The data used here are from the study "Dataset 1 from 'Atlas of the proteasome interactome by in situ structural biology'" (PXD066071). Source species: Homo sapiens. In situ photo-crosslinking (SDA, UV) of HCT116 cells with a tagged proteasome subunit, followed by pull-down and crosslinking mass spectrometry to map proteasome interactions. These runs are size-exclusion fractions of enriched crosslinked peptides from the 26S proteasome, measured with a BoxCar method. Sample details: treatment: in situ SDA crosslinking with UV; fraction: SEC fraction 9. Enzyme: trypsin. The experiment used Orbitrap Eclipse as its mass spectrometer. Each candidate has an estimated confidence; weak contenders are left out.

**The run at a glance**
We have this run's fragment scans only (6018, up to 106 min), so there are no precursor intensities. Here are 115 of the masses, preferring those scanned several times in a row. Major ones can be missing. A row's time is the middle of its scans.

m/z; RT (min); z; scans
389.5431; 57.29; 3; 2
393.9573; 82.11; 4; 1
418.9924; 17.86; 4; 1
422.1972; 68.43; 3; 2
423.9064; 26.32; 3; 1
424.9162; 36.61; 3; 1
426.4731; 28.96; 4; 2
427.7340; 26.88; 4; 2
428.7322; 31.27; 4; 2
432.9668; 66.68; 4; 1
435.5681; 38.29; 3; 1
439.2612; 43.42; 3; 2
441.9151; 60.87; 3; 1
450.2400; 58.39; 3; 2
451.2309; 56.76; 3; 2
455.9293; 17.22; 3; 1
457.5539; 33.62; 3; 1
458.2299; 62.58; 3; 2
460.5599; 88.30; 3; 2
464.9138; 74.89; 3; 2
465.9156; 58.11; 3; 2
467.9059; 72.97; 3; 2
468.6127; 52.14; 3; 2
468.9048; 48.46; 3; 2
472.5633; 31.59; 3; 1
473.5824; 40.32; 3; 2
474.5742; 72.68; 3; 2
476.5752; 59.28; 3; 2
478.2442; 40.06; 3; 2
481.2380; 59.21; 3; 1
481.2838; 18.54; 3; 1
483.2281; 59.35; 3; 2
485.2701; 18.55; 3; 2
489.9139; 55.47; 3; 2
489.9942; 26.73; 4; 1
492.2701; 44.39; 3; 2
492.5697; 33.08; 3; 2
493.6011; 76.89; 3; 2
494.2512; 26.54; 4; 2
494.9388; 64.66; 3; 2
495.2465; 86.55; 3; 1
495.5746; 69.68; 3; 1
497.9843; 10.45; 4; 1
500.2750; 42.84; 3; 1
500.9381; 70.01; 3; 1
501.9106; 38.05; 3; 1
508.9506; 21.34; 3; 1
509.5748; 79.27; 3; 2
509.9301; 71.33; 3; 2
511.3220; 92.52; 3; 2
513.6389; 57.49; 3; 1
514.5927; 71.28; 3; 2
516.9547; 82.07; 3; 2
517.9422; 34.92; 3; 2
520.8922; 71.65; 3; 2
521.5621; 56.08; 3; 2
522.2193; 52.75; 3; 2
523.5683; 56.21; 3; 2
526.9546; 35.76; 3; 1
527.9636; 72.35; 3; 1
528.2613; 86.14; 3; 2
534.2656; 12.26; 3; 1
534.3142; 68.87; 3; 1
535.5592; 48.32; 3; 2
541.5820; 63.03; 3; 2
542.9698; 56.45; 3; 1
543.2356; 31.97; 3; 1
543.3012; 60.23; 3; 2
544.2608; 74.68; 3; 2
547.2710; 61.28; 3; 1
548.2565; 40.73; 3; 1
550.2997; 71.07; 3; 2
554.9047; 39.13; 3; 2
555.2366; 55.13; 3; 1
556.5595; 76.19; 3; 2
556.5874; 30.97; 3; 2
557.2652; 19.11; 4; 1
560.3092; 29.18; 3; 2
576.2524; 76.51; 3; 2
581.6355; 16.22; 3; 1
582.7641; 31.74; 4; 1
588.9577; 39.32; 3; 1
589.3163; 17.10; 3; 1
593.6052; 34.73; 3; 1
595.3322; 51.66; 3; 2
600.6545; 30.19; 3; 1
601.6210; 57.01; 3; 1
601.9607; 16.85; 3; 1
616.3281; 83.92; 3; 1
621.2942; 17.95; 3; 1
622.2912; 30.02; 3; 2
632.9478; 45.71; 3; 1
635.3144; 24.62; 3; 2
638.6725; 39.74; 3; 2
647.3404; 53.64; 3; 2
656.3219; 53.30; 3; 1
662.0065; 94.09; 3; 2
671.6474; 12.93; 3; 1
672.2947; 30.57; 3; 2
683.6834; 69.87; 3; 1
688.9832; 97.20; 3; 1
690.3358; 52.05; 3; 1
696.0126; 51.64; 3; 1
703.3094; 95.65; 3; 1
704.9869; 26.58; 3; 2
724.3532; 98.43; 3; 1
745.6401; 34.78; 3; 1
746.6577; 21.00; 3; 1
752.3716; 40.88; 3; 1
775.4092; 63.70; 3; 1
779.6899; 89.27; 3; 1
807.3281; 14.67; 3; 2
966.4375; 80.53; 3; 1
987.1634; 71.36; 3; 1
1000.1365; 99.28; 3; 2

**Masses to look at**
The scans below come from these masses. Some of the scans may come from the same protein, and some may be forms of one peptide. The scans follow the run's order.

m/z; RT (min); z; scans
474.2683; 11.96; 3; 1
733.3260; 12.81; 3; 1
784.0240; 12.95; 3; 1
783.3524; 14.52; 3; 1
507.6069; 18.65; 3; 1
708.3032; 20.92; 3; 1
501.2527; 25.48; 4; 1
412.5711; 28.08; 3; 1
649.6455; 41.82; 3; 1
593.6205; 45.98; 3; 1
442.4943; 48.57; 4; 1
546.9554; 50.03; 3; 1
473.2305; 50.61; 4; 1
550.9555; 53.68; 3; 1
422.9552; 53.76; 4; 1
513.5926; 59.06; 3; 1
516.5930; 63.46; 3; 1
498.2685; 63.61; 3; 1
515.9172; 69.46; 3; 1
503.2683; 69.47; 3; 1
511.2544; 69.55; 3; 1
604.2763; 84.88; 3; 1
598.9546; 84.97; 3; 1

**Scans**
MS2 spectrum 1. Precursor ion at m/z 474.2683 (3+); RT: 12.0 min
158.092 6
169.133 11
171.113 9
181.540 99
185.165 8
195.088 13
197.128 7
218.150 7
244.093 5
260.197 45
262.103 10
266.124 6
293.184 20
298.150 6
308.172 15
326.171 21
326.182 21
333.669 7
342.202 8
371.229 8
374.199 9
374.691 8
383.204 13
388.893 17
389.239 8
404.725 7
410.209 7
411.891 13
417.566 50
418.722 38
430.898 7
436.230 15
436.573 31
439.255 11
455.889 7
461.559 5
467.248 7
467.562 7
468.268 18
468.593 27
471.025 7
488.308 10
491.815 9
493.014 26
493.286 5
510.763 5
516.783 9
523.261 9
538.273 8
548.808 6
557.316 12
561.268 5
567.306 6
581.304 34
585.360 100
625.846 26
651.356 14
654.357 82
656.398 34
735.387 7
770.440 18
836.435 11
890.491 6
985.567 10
Candidate: IGHQSKNAPVELK
P(correct): 0.99
From: 26S proteasome non-ATPase regulatory subunit 5 (PSMD5, Q16401)
Peak annotations:
internal PV-28: 169.133
b2: 171.113
internal GH: 195.088
internal PV: 197.128
y2: 260.197
internal HQ: 266.124
y5(2+): 293.184
b3: 308.172
internal PVE: 326.171
b6(2+): 326.182
internal VEL: 342.202
y3-18: 371.229
b7-18(2+): 374.199
b7-17(2+): 374.691
b7(2+): 383.204
y3: 389.239
b8-17(2+): 410.209
y11(3+): 417.566
b8(2+): 418.722
b4: 436.230
y12(3+): 436.573
internal PVEL: 439.255
b9(2+): 467.248
prec-18(3+): 468.268
prec-17(3+): 468.593
y4: 488.308
y9(2+): 493.286
b10(2+): 516.783
b5: 523.261
y10-17(2+): 548.808
y10(2+): 557.316
b11(2+): 581.304
y5: 585.360
y11(2+): 625.846
b6: 651.356
y12(2+): 654.357
y6: 656.398
y7: 770.440
b8: 836.435
y9: 985.567

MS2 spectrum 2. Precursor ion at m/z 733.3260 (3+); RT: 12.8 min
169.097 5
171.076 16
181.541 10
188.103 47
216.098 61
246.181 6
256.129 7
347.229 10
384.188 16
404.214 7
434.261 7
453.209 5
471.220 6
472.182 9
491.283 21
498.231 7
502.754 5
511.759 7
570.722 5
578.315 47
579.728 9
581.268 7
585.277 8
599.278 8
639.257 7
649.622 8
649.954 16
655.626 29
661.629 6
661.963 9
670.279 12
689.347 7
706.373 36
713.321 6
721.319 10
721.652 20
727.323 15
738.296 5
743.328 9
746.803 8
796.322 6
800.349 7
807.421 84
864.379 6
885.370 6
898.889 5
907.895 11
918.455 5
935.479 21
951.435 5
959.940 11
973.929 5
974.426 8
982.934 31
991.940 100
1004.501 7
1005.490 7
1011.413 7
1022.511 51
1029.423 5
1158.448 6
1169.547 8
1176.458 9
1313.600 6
Candidate: NTPASGANGDGSM(ox)SQTQSGSTVK
P(correct): 0.99
From: Protease 1 (P15636, Achromobacter lyticus), a common contaminant
Peak annotations:
internal PA: 169.097
a2: 188.103
b2: 216.098
y2: 246.181
internal PAS: 256.129
y3: 347.229
b4: 384.188
y8(2+): 404.214
y4: 434.261
b5-18: 453.209
b5: 471.220
y5: 491.283
internal PASGAN: 498.231
y10-18(2+): 502.754
y10(2+): 511.759
y6: 578.315
b7-18: 581.268
y11(2+): 585.277
b7: 599.278
y21(3+): 661.629
y21(3+)+i: 661.963
y7-17: 689.347
y7: 706.373
b8: 713.321
prec-18(3+): 727.323
y15(2+): 743.328
y16(2+): 800.349
y8: 807.421
y18(2+): 864.379
b10: 885.370
y19-18(2+): 898.889
y19(2+): 907.895
y9-17: 918.455
y9: 935.479
y21-64(2+): 959.940
y21-18(2+): 982.934
y21(2+): 991.940
y10-18: 1004.501
y10-17: 1005.490
b12-18: 1011.413
y10: 1022.511
b12: 1029.423
b13-18: 1158.448
y11: 1169.547
b13: 1176.458
y13: 1313.600

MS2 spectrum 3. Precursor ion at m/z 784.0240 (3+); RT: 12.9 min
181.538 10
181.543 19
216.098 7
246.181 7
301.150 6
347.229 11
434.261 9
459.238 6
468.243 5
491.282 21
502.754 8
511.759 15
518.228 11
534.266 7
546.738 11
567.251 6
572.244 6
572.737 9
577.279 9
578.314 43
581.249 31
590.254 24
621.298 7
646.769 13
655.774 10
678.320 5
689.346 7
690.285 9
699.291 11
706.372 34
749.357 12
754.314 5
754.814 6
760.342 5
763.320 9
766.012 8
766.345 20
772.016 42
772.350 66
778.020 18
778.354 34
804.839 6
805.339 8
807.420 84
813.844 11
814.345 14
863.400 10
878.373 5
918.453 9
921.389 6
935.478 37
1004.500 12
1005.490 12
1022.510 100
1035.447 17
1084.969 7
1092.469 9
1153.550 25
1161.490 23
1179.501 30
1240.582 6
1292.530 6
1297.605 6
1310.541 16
Against scan 2, the neutral mass is about 152.09 Da heavier. Recurring here: scan 2's y4, y5, y6, y7, y8, y9, y10 and y10(2+).
Candidate: APNTPASGANGDGSMSQTQSGSTVK
P(correct): 0.99
From: Protease 1 (P15636, Achromobacter lyticus), a common contaminant
Peak annotations:
internal NT: 216.098
y2: 246.181
y3: 347.229
y4: 434.261
y9-18(2+): 459.238
y9(2+): 468.243
y5: 491.282
y10-18(2+): 502.754
y10(2+): 511.759
b6-18: 534.266
y11(2+): 577.279
y6: 578.314
b7-18: 621.298
b8-18: 678.320
y7-17: 689.346
y7: 706.372
b9-18: 749.357
y24(3+): 760.342
prec-18(3+): 778.020
prec-17(3+): 778.354
y8: 807.420
b10-18: 863.400
y9-17: 918.453
y9: 935.478
y10-18: 1004.500
y10-17: 1005.490
y10: 1022.510
b12-18: 1035.447
b13-18: 1092.469
y11: 1153.550
b14-18: 1179.501
y12: 1240.582
y13: 1297.605
b15-18: 1310.541

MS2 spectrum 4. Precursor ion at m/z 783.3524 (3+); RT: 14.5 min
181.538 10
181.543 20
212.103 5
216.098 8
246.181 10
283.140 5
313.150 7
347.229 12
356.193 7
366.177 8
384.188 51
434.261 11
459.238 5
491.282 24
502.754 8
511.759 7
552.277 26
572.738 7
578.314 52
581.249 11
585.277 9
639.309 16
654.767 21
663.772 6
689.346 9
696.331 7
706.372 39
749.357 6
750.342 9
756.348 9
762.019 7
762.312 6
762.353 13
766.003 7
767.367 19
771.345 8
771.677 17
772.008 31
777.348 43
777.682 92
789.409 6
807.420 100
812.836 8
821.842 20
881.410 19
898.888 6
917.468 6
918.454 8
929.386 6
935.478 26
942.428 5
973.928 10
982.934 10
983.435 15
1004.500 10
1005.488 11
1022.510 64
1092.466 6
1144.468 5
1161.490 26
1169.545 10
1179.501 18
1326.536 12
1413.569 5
Compared with scan 3, this peptide measures about 2.01 Da lighter. Shared peaks include that scan's y4, y5, y6, y7, y8, y9, y10 and y10(2+).
Candidate: APNTPASGANGD(-h2o)GSM(ox)SQTQSGSTVK
P(correct): 0.70
Close rivals: APNTPASGANGDGS(-h2o)M(ox)SQTQSGSTVK (prob. 0.15)
Too few site-determining ions to place the modification firmly.
From: Protease 1 (P15636, Achromobacter lyticus), a common contaminant
Peak annotations for the leading candidate:
internal PN: 212.103
internal NT: 216.098
y2: 246.181
b3: 283.140
internal PNT: 313.150
y3: 347.229
a4: 356.193
b4-18: 366.177
b4: 384.188
y4: 434.261
y9-18(2+): 459.238
y5: 491.282
y10-18(2+): 502.754
y10(2+): 511.759
b6: 552.277
y6: 578.314
y11(2+): 585.277
b7: 639.309
y7-17: 689.346
b8: 696.331
y7: 706.372
b9-18: 749.357
b9-17: 750.342
prec-64(3+): 762.019
prec-64(3+)+i: 762.353
b9: 767.367
prec-18(3+): 777.348
prec-17(3+): 777.682
y8-18: 789.409
y8: 807.420
b10: 881.410
y19(2+): 898.888
y9-18: 917.468
y9-17: 918.454
y9: 935.478
y21-18(2+): 973.928
y21(2+): 982.934
y21(2+)+i: 983.435
y10-18: 1004.500
y10-17: 1005.488
y10: 1022.510
b13: 1092.466
b14-18: 1161.490
y11: 1169.545
b14: 1179.501
b15: 1326.536
b16: 1413.569

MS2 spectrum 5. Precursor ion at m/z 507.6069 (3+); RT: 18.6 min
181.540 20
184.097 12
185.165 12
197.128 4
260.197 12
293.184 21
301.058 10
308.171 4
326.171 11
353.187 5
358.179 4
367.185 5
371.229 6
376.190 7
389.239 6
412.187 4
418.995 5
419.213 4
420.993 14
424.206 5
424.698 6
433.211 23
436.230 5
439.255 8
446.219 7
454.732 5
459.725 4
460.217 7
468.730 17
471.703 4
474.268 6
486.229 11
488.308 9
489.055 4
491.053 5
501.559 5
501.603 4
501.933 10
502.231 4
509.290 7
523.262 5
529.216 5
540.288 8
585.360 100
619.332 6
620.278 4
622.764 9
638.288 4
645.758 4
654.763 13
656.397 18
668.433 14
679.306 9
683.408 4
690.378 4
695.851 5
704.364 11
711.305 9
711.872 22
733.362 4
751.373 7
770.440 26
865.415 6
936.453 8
Relative to scan 1, the neutral mass is about 100.02 Da heavier. Recurring here: that scan's b5, y2, y3, y4, y5, y5(2+), y6 and y7. Shifted by that mass, divided by the ion's charge: scan 1's b6 to 751.373, b6(2+) to 376.190, b7(2+) to 433.211, b8 to 936.453, b8(2+) to 468.730.
Candidate: IGHQSK(succ)NAPVELK
P(correct): 0.90
From: 26S proteasome non-ATPase regulatory subunit 5 (PSMD5, Q16401)
Peak annotations:
internal PV: 197.128
y2: 260.197
y5(2+): 293.184
b3: 308.171
internal PVE: 326.171
b6-18(2+): 367.185
y3-18: 371.229
b6(2+): 376.190
y3: 389.239
b7-18(2+): 424.206
b7-17(2+): 424.698
b7(2+): 433.211
b4: 436.230
internal PVEL: 439.255
b8-18(2+): 459.725
b8-17(2+): 460.217
b8(2+): 468.730
y4: 488.308
prec-18(3+): 501.603
prec-17(3+): 501.933
b5: 523.262
y5: 585.360
y6: 656.397
y12-17(2+): 695.851
y12(2+): 704.364
b6-18: 733.362
b6: 751.373
y7: 770.440
b7: 865.415
b8: 936.453

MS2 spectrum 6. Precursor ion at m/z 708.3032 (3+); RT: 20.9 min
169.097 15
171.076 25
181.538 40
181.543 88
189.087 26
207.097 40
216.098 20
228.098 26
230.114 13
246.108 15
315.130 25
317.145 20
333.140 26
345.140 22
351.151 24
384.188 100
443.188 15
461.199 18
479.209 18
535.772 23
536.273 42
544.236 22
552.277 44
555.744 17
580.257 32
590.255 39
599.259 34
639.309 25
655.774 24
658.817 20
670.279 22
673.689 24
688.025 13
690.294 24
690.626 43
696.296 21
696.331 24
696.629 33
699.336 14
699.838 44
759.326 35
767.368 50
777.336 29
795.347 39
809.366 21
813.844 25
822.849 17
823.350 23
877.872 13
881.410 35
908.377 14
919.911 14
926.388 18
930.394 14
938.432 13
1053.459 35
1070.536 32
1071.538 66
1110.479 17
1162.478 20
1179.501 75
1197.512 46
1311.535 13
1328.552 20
Against scan 3, the neutral mass is about 227.16 Da lighter. Shifted by that mass: scan 3's y4 to 207.097 (y2 here), y6 to 351.151 (y4 here), y7 to 479.209 (y5 here), y8 to 580.257 (y6 here), y10 to 795.347 (y8 here).
Candidate: APNTPASGANGDGSMSQTQSGST
P(correct): 0.99
From: Protease 1 (P15636, Achromobacter lyticus), a common contaminant
Peak annotations:
b2: 169.097
y2-18: 189.087
y2: 207.097
internal NT: 216.098
internal QT: 230.114
y3-18: 246.108
internal SQT: 317.145
y4-18: 333.140
y4: 351.151
b4: 384.188
y5-18: 461.199
y5: 479.209
b6: 552.277
y6: 580.257
b7: 639.309
b8: 696.331
b9: 767.368
y8-18: 777.336
y8: 795.347
b10: 881.410
y9-18: 908.377
y9: 926.388
b11: 938.432
b12: 1053.459
b13: 1110.479
b14-18: 1179.501
b14: 1197.512
b15-17: 1311.535
b15: 1328.552

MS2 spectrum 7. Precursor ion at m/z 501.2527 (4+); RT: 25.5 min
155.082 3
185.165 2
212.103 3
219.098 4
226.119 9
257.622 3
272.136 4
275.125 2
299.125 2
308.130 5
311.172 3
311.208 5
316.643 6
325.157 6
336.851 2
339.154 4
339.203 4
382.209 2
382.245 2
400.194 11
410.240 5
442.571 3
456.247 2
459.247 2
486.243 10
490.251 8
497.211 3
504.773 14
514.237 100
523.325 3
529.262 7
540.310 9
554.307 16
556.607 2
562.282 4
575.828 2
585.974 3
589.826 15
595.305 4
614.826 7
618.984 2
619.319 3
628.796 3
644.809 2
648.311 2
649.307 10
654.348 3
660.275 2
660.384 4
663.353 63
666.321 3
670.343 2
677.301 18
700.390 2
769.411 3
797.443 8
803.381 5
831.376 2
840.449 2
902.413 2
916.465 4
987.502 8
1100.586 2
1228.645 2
Candidate: RDQNYPGAIAIHHPNVAE
P(correct): 0.99
From: Protease 1 (P15636, Achromobacter lyticus), a common contaminant
Peak annotations:
internal PG: 155.082
internal PN: 212.103
y2: 219.098
internal PGA: 226.119
b4(2+): 257.622
b2: 272.136
internal HH: 275.125
internal PNV: 311.172
b5(2+): 339.154
internal PGAI: 339.203
internal PNVA: 382.209
b3: 400.194
internal PGAIA: 410.240
y13(3+): 442.571
internal AIHH: 459.247
a4: 486.243
b4-17: 497.211
b4: 514.237
internal PGAIAI: 523.325
y5: 529.262
b15(3+): 562.282
b16(3+): 595.305
y12(2+): 614.826
b17(3+): 618.984
b17(3+)+i: 619.319
y6-18: 648.311
a5: 649.307
y13-18(2+): 654.348
b5-17: 660.275
y13(2+): 663.353
y6: 666.321
b5: 677.301
y7: 803.381
b7: 831.376
b8: 902.413
y8: 916.465
y9: 987.502
y10: 1100.586
y12: 1228.645

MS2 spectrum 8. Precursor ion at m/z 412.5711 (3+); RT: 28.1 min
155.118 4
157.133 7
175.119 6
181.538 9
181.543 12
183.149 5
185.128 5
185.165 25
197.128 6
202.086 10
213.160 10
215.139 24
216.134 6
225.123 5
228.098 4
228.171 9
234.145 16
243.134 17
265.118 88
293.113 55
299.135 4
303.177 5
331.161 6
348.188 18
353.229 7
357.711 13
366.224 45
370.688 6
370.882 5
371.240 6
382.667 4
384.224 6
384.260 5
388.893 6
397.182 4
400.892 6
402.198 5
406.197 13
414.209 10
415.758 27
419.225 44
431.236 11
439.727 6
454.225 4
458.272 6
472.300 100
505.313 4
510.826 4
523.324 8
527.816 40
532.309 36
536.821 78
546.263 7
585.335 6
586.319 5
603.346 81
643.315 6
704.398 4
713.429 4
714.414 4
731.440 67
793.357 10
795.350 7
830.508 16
Candidate: YELVKALANSK
P(correct): 0.99
From: 26S proteasome non-ATPase regulatory subunit 5 (PSMD5, Q16401)
Peak annotations:
internal AL-28: 157.133
internal AL: 185.128
internal LV-28: 185.165
internal LV: 213.160
internal EL-28: 215.139
y2-18: 216.134
internal EL-18: 225.123
internal VK: 228.171
y2: 234.145
internal EL: 243.134
a2: 265.118
b2: 293.113
y3-17: 331.161
y3: 348.188
y7-17(2+): 357.711
y7(2+): 366.224
internal KALA: 384.260
y4-17: 402.198
b3: 406.197
y8(2+): 415.758
y4: 419.225
y9(2+): 472.300
y10-18(2+): 527.816
y5: 532.309
y10(2+): 536.821
y6-18: 585.335
y6-17: 586.319
y6: 603.346
b6: 704.398
y7-18: 713.429
y7-17: 714.414
y7: 731.440
y8: 830.508

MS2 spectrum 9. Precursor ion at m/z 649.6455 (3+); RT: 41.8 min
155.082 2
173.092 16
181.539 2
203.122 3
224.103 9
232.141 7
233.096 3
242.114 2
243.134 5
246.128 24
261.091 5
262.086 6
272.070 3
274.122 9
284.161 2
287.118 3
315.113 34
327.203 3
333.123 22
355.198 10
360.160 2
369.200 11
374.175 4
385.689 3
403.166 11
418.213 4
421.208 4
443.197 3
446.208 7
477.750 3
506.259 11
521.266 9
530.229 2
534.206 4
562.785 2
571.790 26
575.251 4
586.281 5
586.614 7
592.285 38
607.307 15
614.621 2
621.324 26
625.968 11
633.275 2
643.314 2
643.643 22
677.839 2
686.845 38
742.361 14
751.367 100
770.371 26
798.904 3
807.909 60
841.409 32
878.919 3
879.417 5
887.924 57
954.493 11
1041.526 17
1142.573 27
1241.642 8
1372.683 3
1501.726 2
Candidate: ATC(cam)IEMVTSLAYTHHGR
P(correct): 0.99
From: 26S proteasome non-ATPase regulatory subunit 5 (PSMD5, Q16401)
Peak annotations:
b2-18: 155.082
b2: 173.092
y2: 232.141
internal EM-28: 233.096
internal IE: 243.134
internal C(cam)I-28: 246.128
internal EM: 261.091
internal TC(cam): 262.086
internal C(cam)I: 274.122
b3-18: 315.113
b3: 333.123
internal EMV: 360.160
y3: 369.200
internal IEM: 374.175
y6(2+): 385.689
internal C(cam)IE: 403.166
a4: 418.213
y7(2+): 421.208
b4: 446.208
y8(2+): 477.750
y4: 506.259
y9(2+): 521.266
internal C(cam)IEM: 534.206
y10-18(2+): 562.785
y10(2+): 571.790
b5: 575.251
y15(3+): 592.285
y5: 607.307
y11(2+): 621.324
y16(3+): 625.968
prec-18(3+): 643.643
y12-18(2+): 677.839
y12(2+): 686.845
y13-18(2+): 742.361
y13(2+): 751.367
y6: 770.371
y14-18(2+): 798.904
y14(2+): 807.909
y7: 841.409
y15-18(2+): 878.919
y15-17(2+): 879.417
y15(2+): 887.924
y8: 954.493
y9: 1041.526
y10: 1142.573
y11: 1241.642
y12: 1372.683
y13: 1501.726

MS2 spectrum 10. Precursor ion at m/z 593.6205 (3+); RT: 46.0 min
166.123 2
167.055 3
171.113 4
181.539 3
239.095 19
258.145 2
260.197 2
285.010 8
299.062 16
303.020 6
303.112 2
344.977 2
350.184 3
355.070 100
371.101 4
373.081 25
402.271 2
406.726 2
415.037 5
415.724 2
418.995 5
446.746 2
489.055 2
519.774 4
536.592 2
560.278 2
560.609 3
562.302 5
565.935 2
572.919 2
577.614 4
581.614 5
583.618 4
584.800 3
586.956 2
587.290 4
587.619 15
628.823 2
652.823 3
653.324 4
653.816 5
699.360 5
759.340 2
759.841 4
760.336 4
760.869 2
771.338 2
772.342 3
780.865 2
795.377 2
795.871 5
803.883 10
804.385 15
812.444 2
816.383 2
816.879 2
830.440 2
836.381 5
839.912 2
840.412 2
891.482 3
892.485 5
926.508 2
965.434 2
Candidate: GISSQPFPELHC(cam)AALK with an aluminium ion in place of three protons (+23.958 Da); the site is not settled
P(correct): 0.90
From: 26S proteasome non-ATPase regulatory subunit 5 (PSMD5, Q16401)
Peak annotations:
y3(2+): 166.123
b2: 171.113
b3: 258.145
y2: 260.197
y6(2+): 350.184
y4: 402.271
y7(2+): 406.726
y5: 562.302
prec-18(3+): 587.619
y11(2+): 653.816
y6: 699.360
b14(2+): 760.336
y14-18(2+): 795.871
y7: 812.444
b15(2+): 816.879

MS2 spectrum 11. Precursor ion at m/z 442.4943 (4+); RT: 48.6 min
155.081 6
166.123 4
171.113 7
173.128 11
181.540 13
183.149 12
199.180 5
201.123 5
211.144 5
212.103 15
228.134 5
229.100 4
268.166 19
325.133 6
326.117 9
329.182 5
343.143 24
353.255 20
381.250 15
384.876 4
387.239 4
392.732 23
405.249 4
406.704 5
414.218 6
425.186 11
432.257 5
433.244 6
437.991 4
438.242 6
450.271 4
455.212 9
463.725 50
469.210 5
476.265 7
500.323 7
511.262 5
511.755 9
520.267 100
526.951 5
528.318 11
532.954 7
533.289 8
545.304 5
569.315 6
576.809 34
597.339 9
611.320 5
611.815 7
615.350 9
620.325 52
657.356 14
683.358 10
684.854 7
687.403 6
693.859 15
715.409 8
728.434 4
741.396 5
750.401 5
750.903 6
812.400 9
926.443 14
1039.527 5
Candidate: LGPLFSLLNENHREK
P(correct): 0.99
From: 26S proteasome non-ATPase regulatory subunit 5 (PSMD5, Q16401)
Peak annotations:
internal GP: 155.081
b2: 171.113
internal SL-28: 173.128
internal PL-28: 183.149
internal SL: 201.123
internal PL: 211.144
internal LN: 228.134
b3: 268.166
a4: 353.255
b4: 381.250
y9(3+): 384.876
y6(2+): 406.704
y3: 432.257
prec-18(4+): 437.991
prec-18(4+)+i: 438.242
y7-17(2+): 455.212
y7(2+): 463.725
a5: 500.323
y8-18(2+): 511.262
y8-17(2+): 511.755
y8(2+): 520.267
b5: 528.318
y13(3+): 532.954
y13(3+)+i: 533.289
y4: 569.315
y9(2+): 576.809
b6-18: 597.339
y10-18(2+): 611.320
y10-17(2+): 611.815
b6: 615.350
y10(2+): 620.325
y5: 683.358
y11-18(2+): 684.854
y11(2+): 693.859
b7: 728.434
y12-18(2+): 741.396
y12(2+): 750.401
y12(2+)+i: 750.903
y6: 812.400
y7: 926.443
y8: 1039.527

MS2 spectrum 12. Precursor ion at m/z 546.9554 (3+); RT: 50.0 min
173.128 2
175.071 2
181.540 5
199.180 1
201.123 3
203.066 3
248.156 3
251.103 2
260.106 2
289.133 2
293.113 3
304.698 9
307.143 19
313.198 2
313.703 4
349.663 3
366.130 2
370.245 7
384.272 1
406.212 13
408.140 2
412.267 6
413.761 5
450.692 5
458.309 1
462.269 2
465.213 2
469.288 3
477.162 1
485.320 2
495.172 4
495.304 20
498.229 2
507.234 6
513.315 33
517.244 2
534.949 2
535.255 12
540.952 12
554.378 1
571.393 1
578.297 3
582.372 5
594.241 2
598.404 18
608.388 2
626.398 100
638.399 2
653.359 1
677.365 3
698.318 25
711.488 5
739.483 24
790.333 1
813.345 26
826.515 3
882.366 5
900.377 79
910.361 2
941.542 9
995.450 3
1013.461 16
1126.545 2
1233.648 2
Candidate: RGVVTLLSDYEVC(cam)K
P(correct): 0.99
From: mRNA turnover protein 4 homolog (MRTO4, Q9UKD2)
Peak annotations:
internal VT-28: 173.128
internal SD-28: 175.071
internal VT: 201.123
internal SD: 203.066
b5-18(2+): 248.156
internal VC(cam): 260.106
y2-18: 289.133
internal YE: 293.113
b6-18(2+): 304.698
y2: 307.143
b3: 313.198
b6(2+): 313.703
y5(2+): 349.663
internal SDY: 366.130
b7(2+): 370.245
a4: 384.272
y3: 406.212
internal DYE: 408.140
b4: 412.267
b8(2+): 413.761
y7(2+): 450.692
b9-18(2+): 462.269
a5: 485.320
internal SDYE: 495.172
b5-18: 495.304
y8-18(2+): 498.229
y8(2+): 507.234
b5: 513.315
y4-18: 517.244
y4: 535.255
prec-18(3+): 540.952
a6: 598.404
b6-18: 608.388
b6: 626.398
y5: 698.318
a7: 711.488
b7: 739.483
y6: 813.345
b8: 826.515
y7-18: 882.366
y7: 900.377
b9: 941.542
y8-18: 995.450
y8: 1013.461
y9: 1126.545
b11: 1233.648

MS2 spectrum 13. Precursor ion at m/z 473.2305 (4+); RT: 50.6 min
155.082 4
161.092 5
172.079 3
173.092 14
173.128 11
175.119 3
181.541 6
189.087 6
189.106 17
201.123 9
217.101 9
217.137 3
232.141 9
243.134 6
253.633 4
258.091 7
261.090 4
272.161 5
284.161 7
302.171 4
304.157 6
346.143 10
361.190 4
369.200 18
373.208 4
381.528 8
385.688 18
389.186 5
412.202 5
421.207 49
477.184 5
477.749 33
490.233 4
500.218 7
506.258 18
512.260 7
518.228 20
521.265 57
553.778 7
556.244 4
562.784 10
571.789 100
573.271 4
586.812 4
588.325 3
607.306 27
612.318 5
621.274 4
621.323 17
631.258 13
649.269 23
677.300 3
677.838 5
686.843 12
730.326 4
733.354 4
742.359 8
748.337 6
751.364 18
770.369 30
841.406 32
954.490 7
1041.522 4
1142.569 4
Compared with scan 9, this peptide measures about 57.02 Da lighter. Shared peaks include scan 9's y8(2+), y9, y9(2+), y10, y10(2+), y11(2+), y12(2+) and y13(2+). Moved by the same mass, divided by the ion's charge: that scan's b4 to 389.186, b5 to 518.228, y15(3+) to 573.271.
Candidate: ATCIEMVTSLAYTHHGR
P(correct): 0.99
From: 26S proteasome non-ATPase regulatory subunit 5 (PSMD5, Q16401)
Peak annotations:
b2-18: 155.082
internal TS-28: 161.092
b2: 173.092
internal VT-28: 173.128
y1: 175.119
internal TS: 189.087
internal CI-28: 189.106
internal VT: 201.123
internal CI: 217.101
y2: 232.141
internal IE: 243.134
y4(2+): 253.633
b3-18: 258.091
internal EM: 261.090
internal SLA: 272.161
internal TSL-18: 284.161
internal TSL: 302.171
y5(2+): 304.157
internal CIE: 346.143
a4: 361.190
y3: 369.200
internal TSLA: 373.208
y10(3+): 381.528
y6(2+): 385.688
b4: 389.186
y7-18(2+): 412.202
y7(2+): 421.207
internal CIEM: 477.184
y8(2+): 477.749
a5: 490.233
b5-18: 500.218
y4: 506.258
y9-18(2+): 512.260
b5: 518.228
y9(2+): 521.265
y10-18(2+): 562.784
y10(2+): 571.789
y15(3+): 573.271
y5: 607.306
y11-18(2+): 612.318
a6: 621.274
y11(2+): 621.323
b6-18: 631.258
b6: 649.269
y12-18(2+): 677.838
y12(2+): 686.843
b7-18: 730.326
y13-18(2+): 742.359
b7: 748.337
y13(2+): 751.364
y6: 770.369
y7: 841.406
y8: 954.490
y9: 1041.522
y10: 1142.569

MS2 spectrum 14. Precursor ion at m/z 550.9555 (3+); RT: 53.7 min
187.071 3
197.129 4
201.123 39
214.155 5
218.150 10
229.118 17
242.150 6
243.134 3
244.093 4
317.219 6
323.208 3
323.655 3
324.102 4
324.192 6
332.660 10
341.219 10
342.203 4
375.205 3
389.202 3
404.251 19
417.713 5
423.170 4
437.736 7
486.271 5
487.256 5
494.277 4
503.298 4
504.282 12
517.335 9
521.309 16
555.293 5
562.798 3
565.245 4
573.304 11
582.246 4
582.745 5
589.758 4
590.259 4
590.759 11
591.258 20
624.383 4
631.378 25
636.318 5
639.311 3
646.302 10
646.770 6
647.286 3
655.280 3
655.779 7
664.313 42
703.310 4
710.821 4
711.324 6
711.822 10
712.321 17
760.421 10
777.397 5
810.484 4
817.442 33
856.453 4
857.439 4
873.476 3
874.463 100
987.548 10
Candidate: QIVYC(cam)IGGENLSVAK
P(correct): 0.99
From: 26S proteasome non-ATPase regulatory subunit 5 (PSMD5, Q16401)
Peak annotations:
internal GE: 187.071
y2-17: 201.123
a2: 214.155
y2: 218.150
b2: 242.150
internal EN: 244.093
y3: 317.219
b3-18: 323.208
internal YC(cam): 324.102
b3-17: 324.192
b3: 341.219
y4: 404.251
internal VYC(cam): 423.170
y9(2+): 437.736
b4-18: 486.271
b4-17: 487.256
y10(2+): 494.277
b4: 504.282
y5: 517.335
y6: 631.378
a5: 636.318
b5-18: 646.302
b5-17: 647.286
b5: 664.313
y7: 760.421
b6: 777.397
y8: 817.442
y9-18: 856.453
y9-17: 857.439
y9: 874.463
y10: 987.548

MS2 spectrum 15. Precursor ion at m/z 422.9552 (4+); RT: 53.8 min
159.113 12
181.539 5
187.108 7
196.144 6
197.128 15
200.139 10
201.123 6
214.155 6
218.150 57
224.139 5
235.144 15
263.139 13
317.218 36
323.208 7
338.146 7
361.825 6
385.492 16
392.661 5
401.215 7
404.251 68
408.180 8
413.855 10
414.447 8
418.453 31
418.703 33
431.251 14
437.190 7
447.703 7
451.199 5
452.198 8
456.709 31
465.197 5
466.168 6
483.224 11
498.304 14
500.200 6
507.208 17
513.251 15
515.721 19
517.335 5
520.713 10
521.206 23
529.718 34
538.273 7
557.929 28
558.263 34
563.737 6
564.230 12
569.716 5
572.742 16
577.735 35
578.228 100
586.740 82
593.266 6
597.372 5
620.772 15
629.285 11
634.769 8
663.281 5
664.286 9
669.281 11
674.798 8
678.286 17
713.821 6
Against scan 14, this peptide measures about 37.95 Da heavier. Shared peaks include scan 14's y2, y3, y4 and y5. Moved by the same mass, divided by the ion's charge: scan 14's y9(2+) to 456.709, y10(2+) to 513.251.
Candidate: QIVYC(cam)IGGENLSVAK with a calcium ion in place of two protons (+37.947 Da) (unlocalised)
P(correct): 0.90
From: 26S proteasome non-ATPase regulatory subunit 5 (PSMD5, Q16401)
Peak annotations:
y3(2+): 159.113
y2-18: 200.139
y2-17: 201.123
a2: 214.155
y2: 218.150
b2-18: 224.139
y3: 317.218
b3-18: 323.208
y4: 404.251
prec-18(4+): 418.453
prec-17(4+): 418.703
y9-18(2+): 447.703
y9(2+): 456.709
y10(2+): 513.251
y5: 517.335
y11(2+): 593.266
y12(2+): 674.798

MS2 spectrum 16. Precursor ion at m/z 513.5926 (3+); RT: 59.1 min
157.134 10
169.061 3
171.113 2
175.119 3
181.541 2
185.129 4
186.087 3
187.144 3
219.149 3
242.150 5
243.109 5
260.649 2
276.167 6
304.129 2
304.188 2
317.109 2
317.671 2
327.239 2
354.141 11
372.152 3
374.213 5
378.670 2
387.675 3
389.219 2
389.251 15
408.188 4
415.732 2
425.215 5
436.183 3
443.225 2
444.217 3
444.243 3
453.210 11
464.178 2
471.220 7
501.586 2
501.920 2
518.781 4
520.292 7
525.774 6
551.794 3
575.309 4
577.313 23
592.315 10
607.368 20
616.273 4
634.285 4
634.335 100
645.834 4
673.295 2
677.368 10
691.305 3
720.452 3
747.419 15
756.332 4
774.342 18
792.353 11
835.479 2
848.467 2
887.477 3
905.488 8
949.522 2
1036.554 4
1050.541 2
Candidate: EGGQVYGTLGGMLTR
P(correct): 0.99
From: Proteasome subunit beta type-9 (PSMB9, P28065)
Peak annotations:
b2-18: 169.061
internal LG: 171.113
y1: 175.119
internal GQ: 186.087
internal GGQ: 243.109
y4(2+): 260.649
y2: 276.167
y6(2+): 317.671
b4-18: 354.141
b4: 372.152
y7(2+): 374.213
y3: 389.251
y8-18(2+): 415.732
a5: 443.225
y9-18(2+): 444.243
b5-18: 453.210
b5: 471.220
y4: 520.292
y10-18(2+): 525.774
y11-18(2+): 575.309
y5: 577.313
b6-18: 616.273
b6: 634.285
y6: 634.335
b7-18: 673.295
b7: 691.305
y7: 747.419
b8-18: 774.342
b8: 792.353
y8: 848.467
y9-18: 887.477
y9: 905.488
y10-18: 1050.541

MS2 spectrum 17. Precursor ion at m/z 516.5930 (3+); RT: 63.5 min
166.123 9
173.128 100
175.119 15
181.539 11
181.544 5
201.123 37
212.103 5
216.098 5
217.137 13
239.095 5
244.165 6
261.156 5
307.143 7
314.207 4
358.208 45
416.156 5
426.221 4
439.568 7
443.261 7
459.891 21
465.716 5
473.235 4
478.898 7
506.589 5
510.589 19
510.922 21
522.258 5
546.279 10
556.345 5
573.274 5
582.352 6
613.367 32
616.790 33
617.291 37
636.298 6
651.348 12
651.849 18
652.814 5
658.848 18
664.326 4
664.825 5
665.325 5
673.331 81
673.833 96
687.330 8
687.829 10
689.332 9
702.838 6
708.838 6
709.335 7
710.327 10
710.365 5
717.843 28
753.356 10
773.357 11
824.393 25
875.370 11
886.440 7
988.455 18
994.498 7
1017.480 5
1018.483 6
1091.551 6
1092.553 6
Candidate: none found

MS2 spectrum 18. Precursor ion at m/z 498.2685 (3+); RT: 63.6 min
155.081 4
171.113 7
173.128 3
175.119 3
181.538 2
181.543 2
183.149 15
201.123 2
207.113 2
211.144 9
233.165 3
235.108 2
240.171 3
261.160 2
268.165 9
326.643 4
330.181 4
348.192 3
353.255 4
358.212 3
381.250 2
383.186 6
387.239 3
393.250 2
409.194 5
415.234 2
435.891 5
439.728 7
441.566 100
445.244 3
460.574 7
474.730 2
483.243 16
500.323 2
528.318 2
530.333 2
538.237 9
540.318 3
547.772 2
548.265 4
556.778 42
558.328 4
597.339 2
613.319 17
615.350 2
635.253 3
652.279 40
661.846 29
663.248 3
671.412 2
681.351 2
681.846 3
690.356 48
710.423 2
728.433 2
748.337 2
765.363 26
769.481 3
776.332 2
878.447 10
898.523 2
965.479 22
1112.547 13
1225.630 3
Relative to scan 11, the neutral mass is about 274.16 Da lighter. Recurring here: scan 11's b2, b3, b4, b5, b6 and b7. Shifted by that mass, divided by the ion's charge: that scan's y5 to 409.194 (y3 here), y6 to 538.237 (y4 here), y7 to 652.279 (y5 here), y7(2+) to 326.643 (y5(2+) here), y8 to 765.363 (y6 here).
Candidate: LGPLFSLLNEN(-nh3)HR
P(correct): 0.70
From: 26S proteasome non-ATPase regulatory subunit 5 (PSMD5, Q16401), if the peptide is right
Peak annotations:
internal GP: 155.081
b2: 171.113
internal SL-28: 173.128
y1: 175.119
internal PL-28: 183.149
internal SL: 201.123
internal FS-28: 207.113
internal PL: 211.144
internal LF-28: 233.165
internal FS: 235.108
a3: 240.171
internal LF: 261.160
b3: 268.165
y5(2+): 326.643
internal LFS-18: 330.181
internal LFS: 348.192
a4: 353.255
internal PLF: 358.212
b4: 381.250
y6(2+): 383.186
y3: 409.194
internal GPLF: 415.234
y7(2+): 439.728
y11(3+): 441.566
internal PLFS: 445.244
y12(3+): 460.574
y8-17(2+): 474.730
y8(2+): 483.243
a5: 500.323
b5: 528.318
y4: 538.237
y9-18(2+): 547.772
y9-17(2+): 548.265
y9(2+): 556.778
internal PLFSL: 558.328
b6-18: 597.339
y10(2+): 613.319
b6: 615.350
y5-17: 635.253
y5: 652.279
y11(2+): 661.846
internal PLFSLL: 671.412
y12-18(2+): 681.351
y12-17(2+): 681.846
y12(2+): 690.356
b7-18: 710.423
b7: 728.433
y6-17: 748.337
y6: 765.363
y7: 878.447
y8: 965.479
y9: 1112.547
y10: 1225.630

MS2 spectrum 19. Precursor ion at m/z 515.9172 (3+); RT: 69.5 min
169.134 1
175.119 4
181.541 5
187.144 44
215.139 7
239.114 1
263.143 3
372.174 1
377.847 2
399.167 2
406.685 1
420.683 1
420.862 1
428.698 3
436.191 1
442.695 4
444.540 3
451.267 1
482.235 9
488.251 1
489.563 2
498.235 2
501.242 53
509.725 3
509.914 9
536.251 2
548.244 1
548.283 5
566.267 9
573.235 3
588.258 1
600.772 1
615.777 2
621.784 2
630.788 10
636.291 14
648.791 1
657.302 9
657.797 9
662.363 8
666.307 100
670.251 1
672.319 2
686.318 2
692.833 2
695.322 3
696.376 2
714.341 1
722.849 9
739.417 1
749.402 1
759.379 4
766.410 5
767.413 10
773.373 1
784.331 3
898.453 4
Candidate: unidentified

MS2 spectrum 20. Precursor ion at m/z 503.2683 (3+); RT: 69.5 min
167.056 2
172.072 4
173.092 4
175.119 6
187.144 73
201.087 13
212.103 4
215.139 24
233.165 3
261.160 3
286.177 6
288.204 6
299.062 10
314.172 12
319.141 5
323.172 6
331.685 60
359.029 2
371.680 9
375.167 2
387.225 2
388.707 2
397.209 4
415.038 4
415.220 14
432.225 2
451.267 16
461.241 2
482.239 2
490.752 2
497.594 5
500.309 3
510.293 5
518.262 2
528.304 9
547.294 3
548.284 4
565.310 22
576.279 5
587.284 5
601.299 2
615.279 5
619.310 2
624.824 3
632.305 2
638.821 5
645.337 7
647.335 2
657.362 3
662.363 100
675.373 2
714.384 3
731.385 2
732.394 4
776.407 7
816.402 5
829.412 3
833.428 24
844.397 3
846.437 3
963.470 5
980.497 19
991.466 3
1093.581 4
Candidate: TIAEIFGNPNYLR
P(correct): 0.99
From: 26S proteasome non-ATPase regulatory subunit 5 (PSMD5, Q16401)
Peak annotations:
internal GN: 172.072
internal AE-28: 173.092
y1: 175.119
a2: 187.144
internal AE: 201.087
internal NP: 212.103
b2: 215.139
internal IF-28: 233.165
internal IF: 261.160
b3: 286.177
y2: 288.204
internal IAE: 314.172
internal FGN: 319.141
y5-17(2+): 323.172
y5(2+): 331.685
internal PNY: 375.167
a4: 387.225
y6(2+): 388.707
b4-18: 397.209
b4: 415.220
internal IFGN: 432.225
y3: 451.267
internal AEIF: 461.241
y8-17(2+): 482.239
y8(2+): 490.752
prec-17(3+): 497.594
a5: 500.309
b5-18: 510.293
b5: 528.304
y9(2+): 547.294
y4-17: 548.284
y4: 565.310
y11-17(2+): 638.821
y5-17: 645.337
y11(2+): 647.335
b6-18: 657.362
y5: 662.363
b6: 675.373
b7-18: 714.384
b7: 732.394
y6: 776.407
y7-17: 816.402
b8-17: 829.412
y7: 833.428
b8: 846.437
y8-17: 963.470
y8: 980.497
y9: 1093.581

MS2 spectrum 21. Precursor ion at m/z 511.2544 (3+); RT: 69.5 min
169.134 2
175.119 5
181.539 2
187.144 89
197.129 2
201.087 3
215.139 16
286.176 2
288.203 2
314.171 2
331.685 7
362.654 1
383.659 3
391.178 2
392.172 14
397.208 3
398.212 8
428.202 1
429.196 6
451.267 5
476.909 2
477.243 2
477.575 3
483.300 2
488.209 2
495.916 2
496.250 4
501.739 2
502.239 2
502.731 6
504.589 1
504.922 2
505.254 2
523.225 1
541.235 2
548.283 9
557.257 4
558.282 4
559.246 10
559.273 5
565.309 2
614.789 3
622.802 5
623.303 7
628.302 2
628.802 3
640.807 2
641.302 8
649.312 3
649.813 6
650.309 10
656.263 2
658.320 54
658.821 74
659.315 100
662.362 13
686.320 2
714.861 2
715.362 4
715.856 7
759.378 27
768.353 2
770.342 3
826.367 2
Candidate: no peptide assigned

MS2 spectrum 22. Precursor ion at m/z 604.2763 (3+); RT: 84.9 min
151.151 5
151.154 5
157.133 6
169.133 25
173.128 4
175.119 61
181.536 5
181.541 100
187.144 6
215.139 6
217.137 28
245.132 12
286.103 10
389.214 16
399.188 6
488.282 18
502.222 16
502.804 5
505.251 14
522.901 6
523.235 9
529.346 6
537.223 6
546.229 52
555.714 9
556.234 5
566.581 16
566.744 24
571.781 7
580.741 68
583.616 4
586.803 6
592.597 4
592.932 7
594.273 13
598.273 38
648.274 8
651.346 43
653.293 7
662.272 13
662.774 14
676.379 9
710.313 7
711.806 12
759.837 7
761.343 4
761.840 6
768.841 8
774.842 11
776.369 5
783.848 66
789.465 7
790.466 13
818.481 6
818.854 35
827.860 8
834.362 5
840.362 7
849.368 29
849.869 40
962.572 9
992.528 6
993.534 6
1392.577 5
Candidate: LMFNSPGFVEYVVDR with a calcium ion in place of two protons (+37.947 Da); the site is not settled
P(correct): 0.90
From: 26S proteasome non-ATPase regulatory subunit 5 (PSMD5, Q16401)
Peak annotations:
y1: 175.119
a2: 217.137
b2: 245.132
y3: 389.214
y4: 488.282
y13(3+): 522.901
y13(3+)+i: 523.235
y14(3+): 566.581
prec-18(3+): 598.273
y5: 651.346
y11(2+): 653.293
y12(2+): 710.313
y13-18(2+): 774.842
y13(2+): 783.848
y14-18(2+): 840.362
y14(2+): 849.368
y14(2+)+i: 849.869

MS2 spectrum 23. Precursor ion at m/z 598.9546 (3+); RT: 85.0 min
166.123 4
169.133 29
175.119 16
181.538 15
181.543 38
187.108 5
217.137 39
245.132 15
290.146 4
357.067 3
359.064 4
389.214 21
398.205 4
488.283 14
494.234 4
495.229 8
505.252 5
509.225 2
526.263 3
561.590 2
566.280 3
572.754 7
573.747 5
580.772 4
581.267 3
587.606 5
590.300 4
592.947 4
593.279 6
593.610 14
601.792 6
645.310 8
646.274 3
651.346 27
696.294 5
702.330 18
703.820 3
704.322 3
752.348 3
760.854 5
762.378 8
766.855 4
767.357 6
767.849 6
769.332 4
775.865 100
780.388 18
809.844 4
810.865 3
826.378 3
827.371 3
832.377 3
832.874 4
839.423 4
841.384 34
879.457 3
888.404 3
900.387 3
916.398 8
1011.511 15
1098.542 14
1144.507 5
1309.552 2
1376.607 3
Candidate: not identified

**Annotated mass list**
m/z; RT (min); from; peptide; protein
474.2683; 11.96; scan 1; IGHQSKNAPVELK; PSMD5
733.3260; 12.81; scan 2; NTPASGANGDGSM(ox)SQTQSGSTVK; Protease 1 (P15636) of Achromobacter lyticus, a contaminant
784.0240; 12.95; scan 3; APNTPASGANGDGSMSQTQSGSTVK; Protease 1 (P15636) of Achromobacter lyticus, a contaminant
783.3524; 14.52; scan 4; APNTPASGANGD(-h2o)GSM(ox)SQTQSGSTVK (site uncertain); Protease 1 (P15636) of Achromobacter lyticus, a contaminant
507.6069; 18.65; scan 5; IGHQSK(succ)NAPVELK; PSMD5
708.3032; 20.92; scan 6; APNTPASGANGDGSMSQTQSGST; Protease 1 (P15636) of Achromobacter lyticus, a contaminant
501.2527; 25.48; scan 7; RDQNYPGAIAIHHPNVAE; Protease 1 (P15636) of Achromobacter lyticus, a contaminant
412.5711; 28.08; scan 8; YELVKALANSK; PSMD5
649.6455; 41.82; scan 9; ATC(cam)IEMVTSLAYTHHGR; PSMD5
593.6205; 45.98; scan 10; GISSQPFPELHC(cam)AALK with an aluminium ion in place of three protons (+23.958 Da); the site is not settled; PSMD5
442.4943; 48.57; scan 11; LGPLFSLLNENHREK; PSMD5
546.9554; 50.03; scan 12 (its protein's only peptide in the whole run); RGVVTLLSDYEVC(cam)K; MRTO4 (rests on one peptide)
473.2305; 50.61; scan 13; ATCIEMVTSLAYTHHGR; PSMD5
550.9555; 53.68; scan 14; QIVYC(cam)IGGENLSVAK; PSMD5
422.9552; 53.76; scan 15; QIVYC(cam)IGGENLSVAK and a calcium ion in place of two protons (+37.947 Da), position not fixed by the fragments; PSMD5
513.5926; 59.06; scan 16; EGGQVYGTLGGMLTR; PSMB9
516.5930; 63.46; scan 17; not assigned; -
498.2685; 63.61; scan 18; LGPLFSLLNEN(-nh3)HR (uncertain); PSMD5, if the peptide is right
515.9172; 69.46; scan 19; not assigned; -
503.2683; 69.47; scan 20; TIAEIFGNPNYLR; PSMD5
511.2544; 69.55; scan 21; not assigned; -
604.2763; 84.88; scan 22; LMFNSPGFVEYVVDR with a calcium ion in place of two protons (+37.947 Da); the site is not settled; PSMD5
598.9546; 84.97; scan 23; not assigned; -

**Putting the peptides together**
- Scans 1, 5, 8, 9, 10, 11, 13, 14, 15, 20 and 22: 8 peptides of 26S proteasome non-ATPase regulatory subunit 5 (PSMD5, Q16401). These scans cover residues 46-60, 129-143, 225-241, 346-358, 401-416, 430-444 and 457-480 of its 504 residues. Scan 18 may belong here too.
- Scans 2, 3, 4, 6 and 7: 4 peptides of Protease 1 (P15636, Achromobacter lyticus), a common contaminant. These scans cover residues 287-311 and 342-359 of its 653 residues.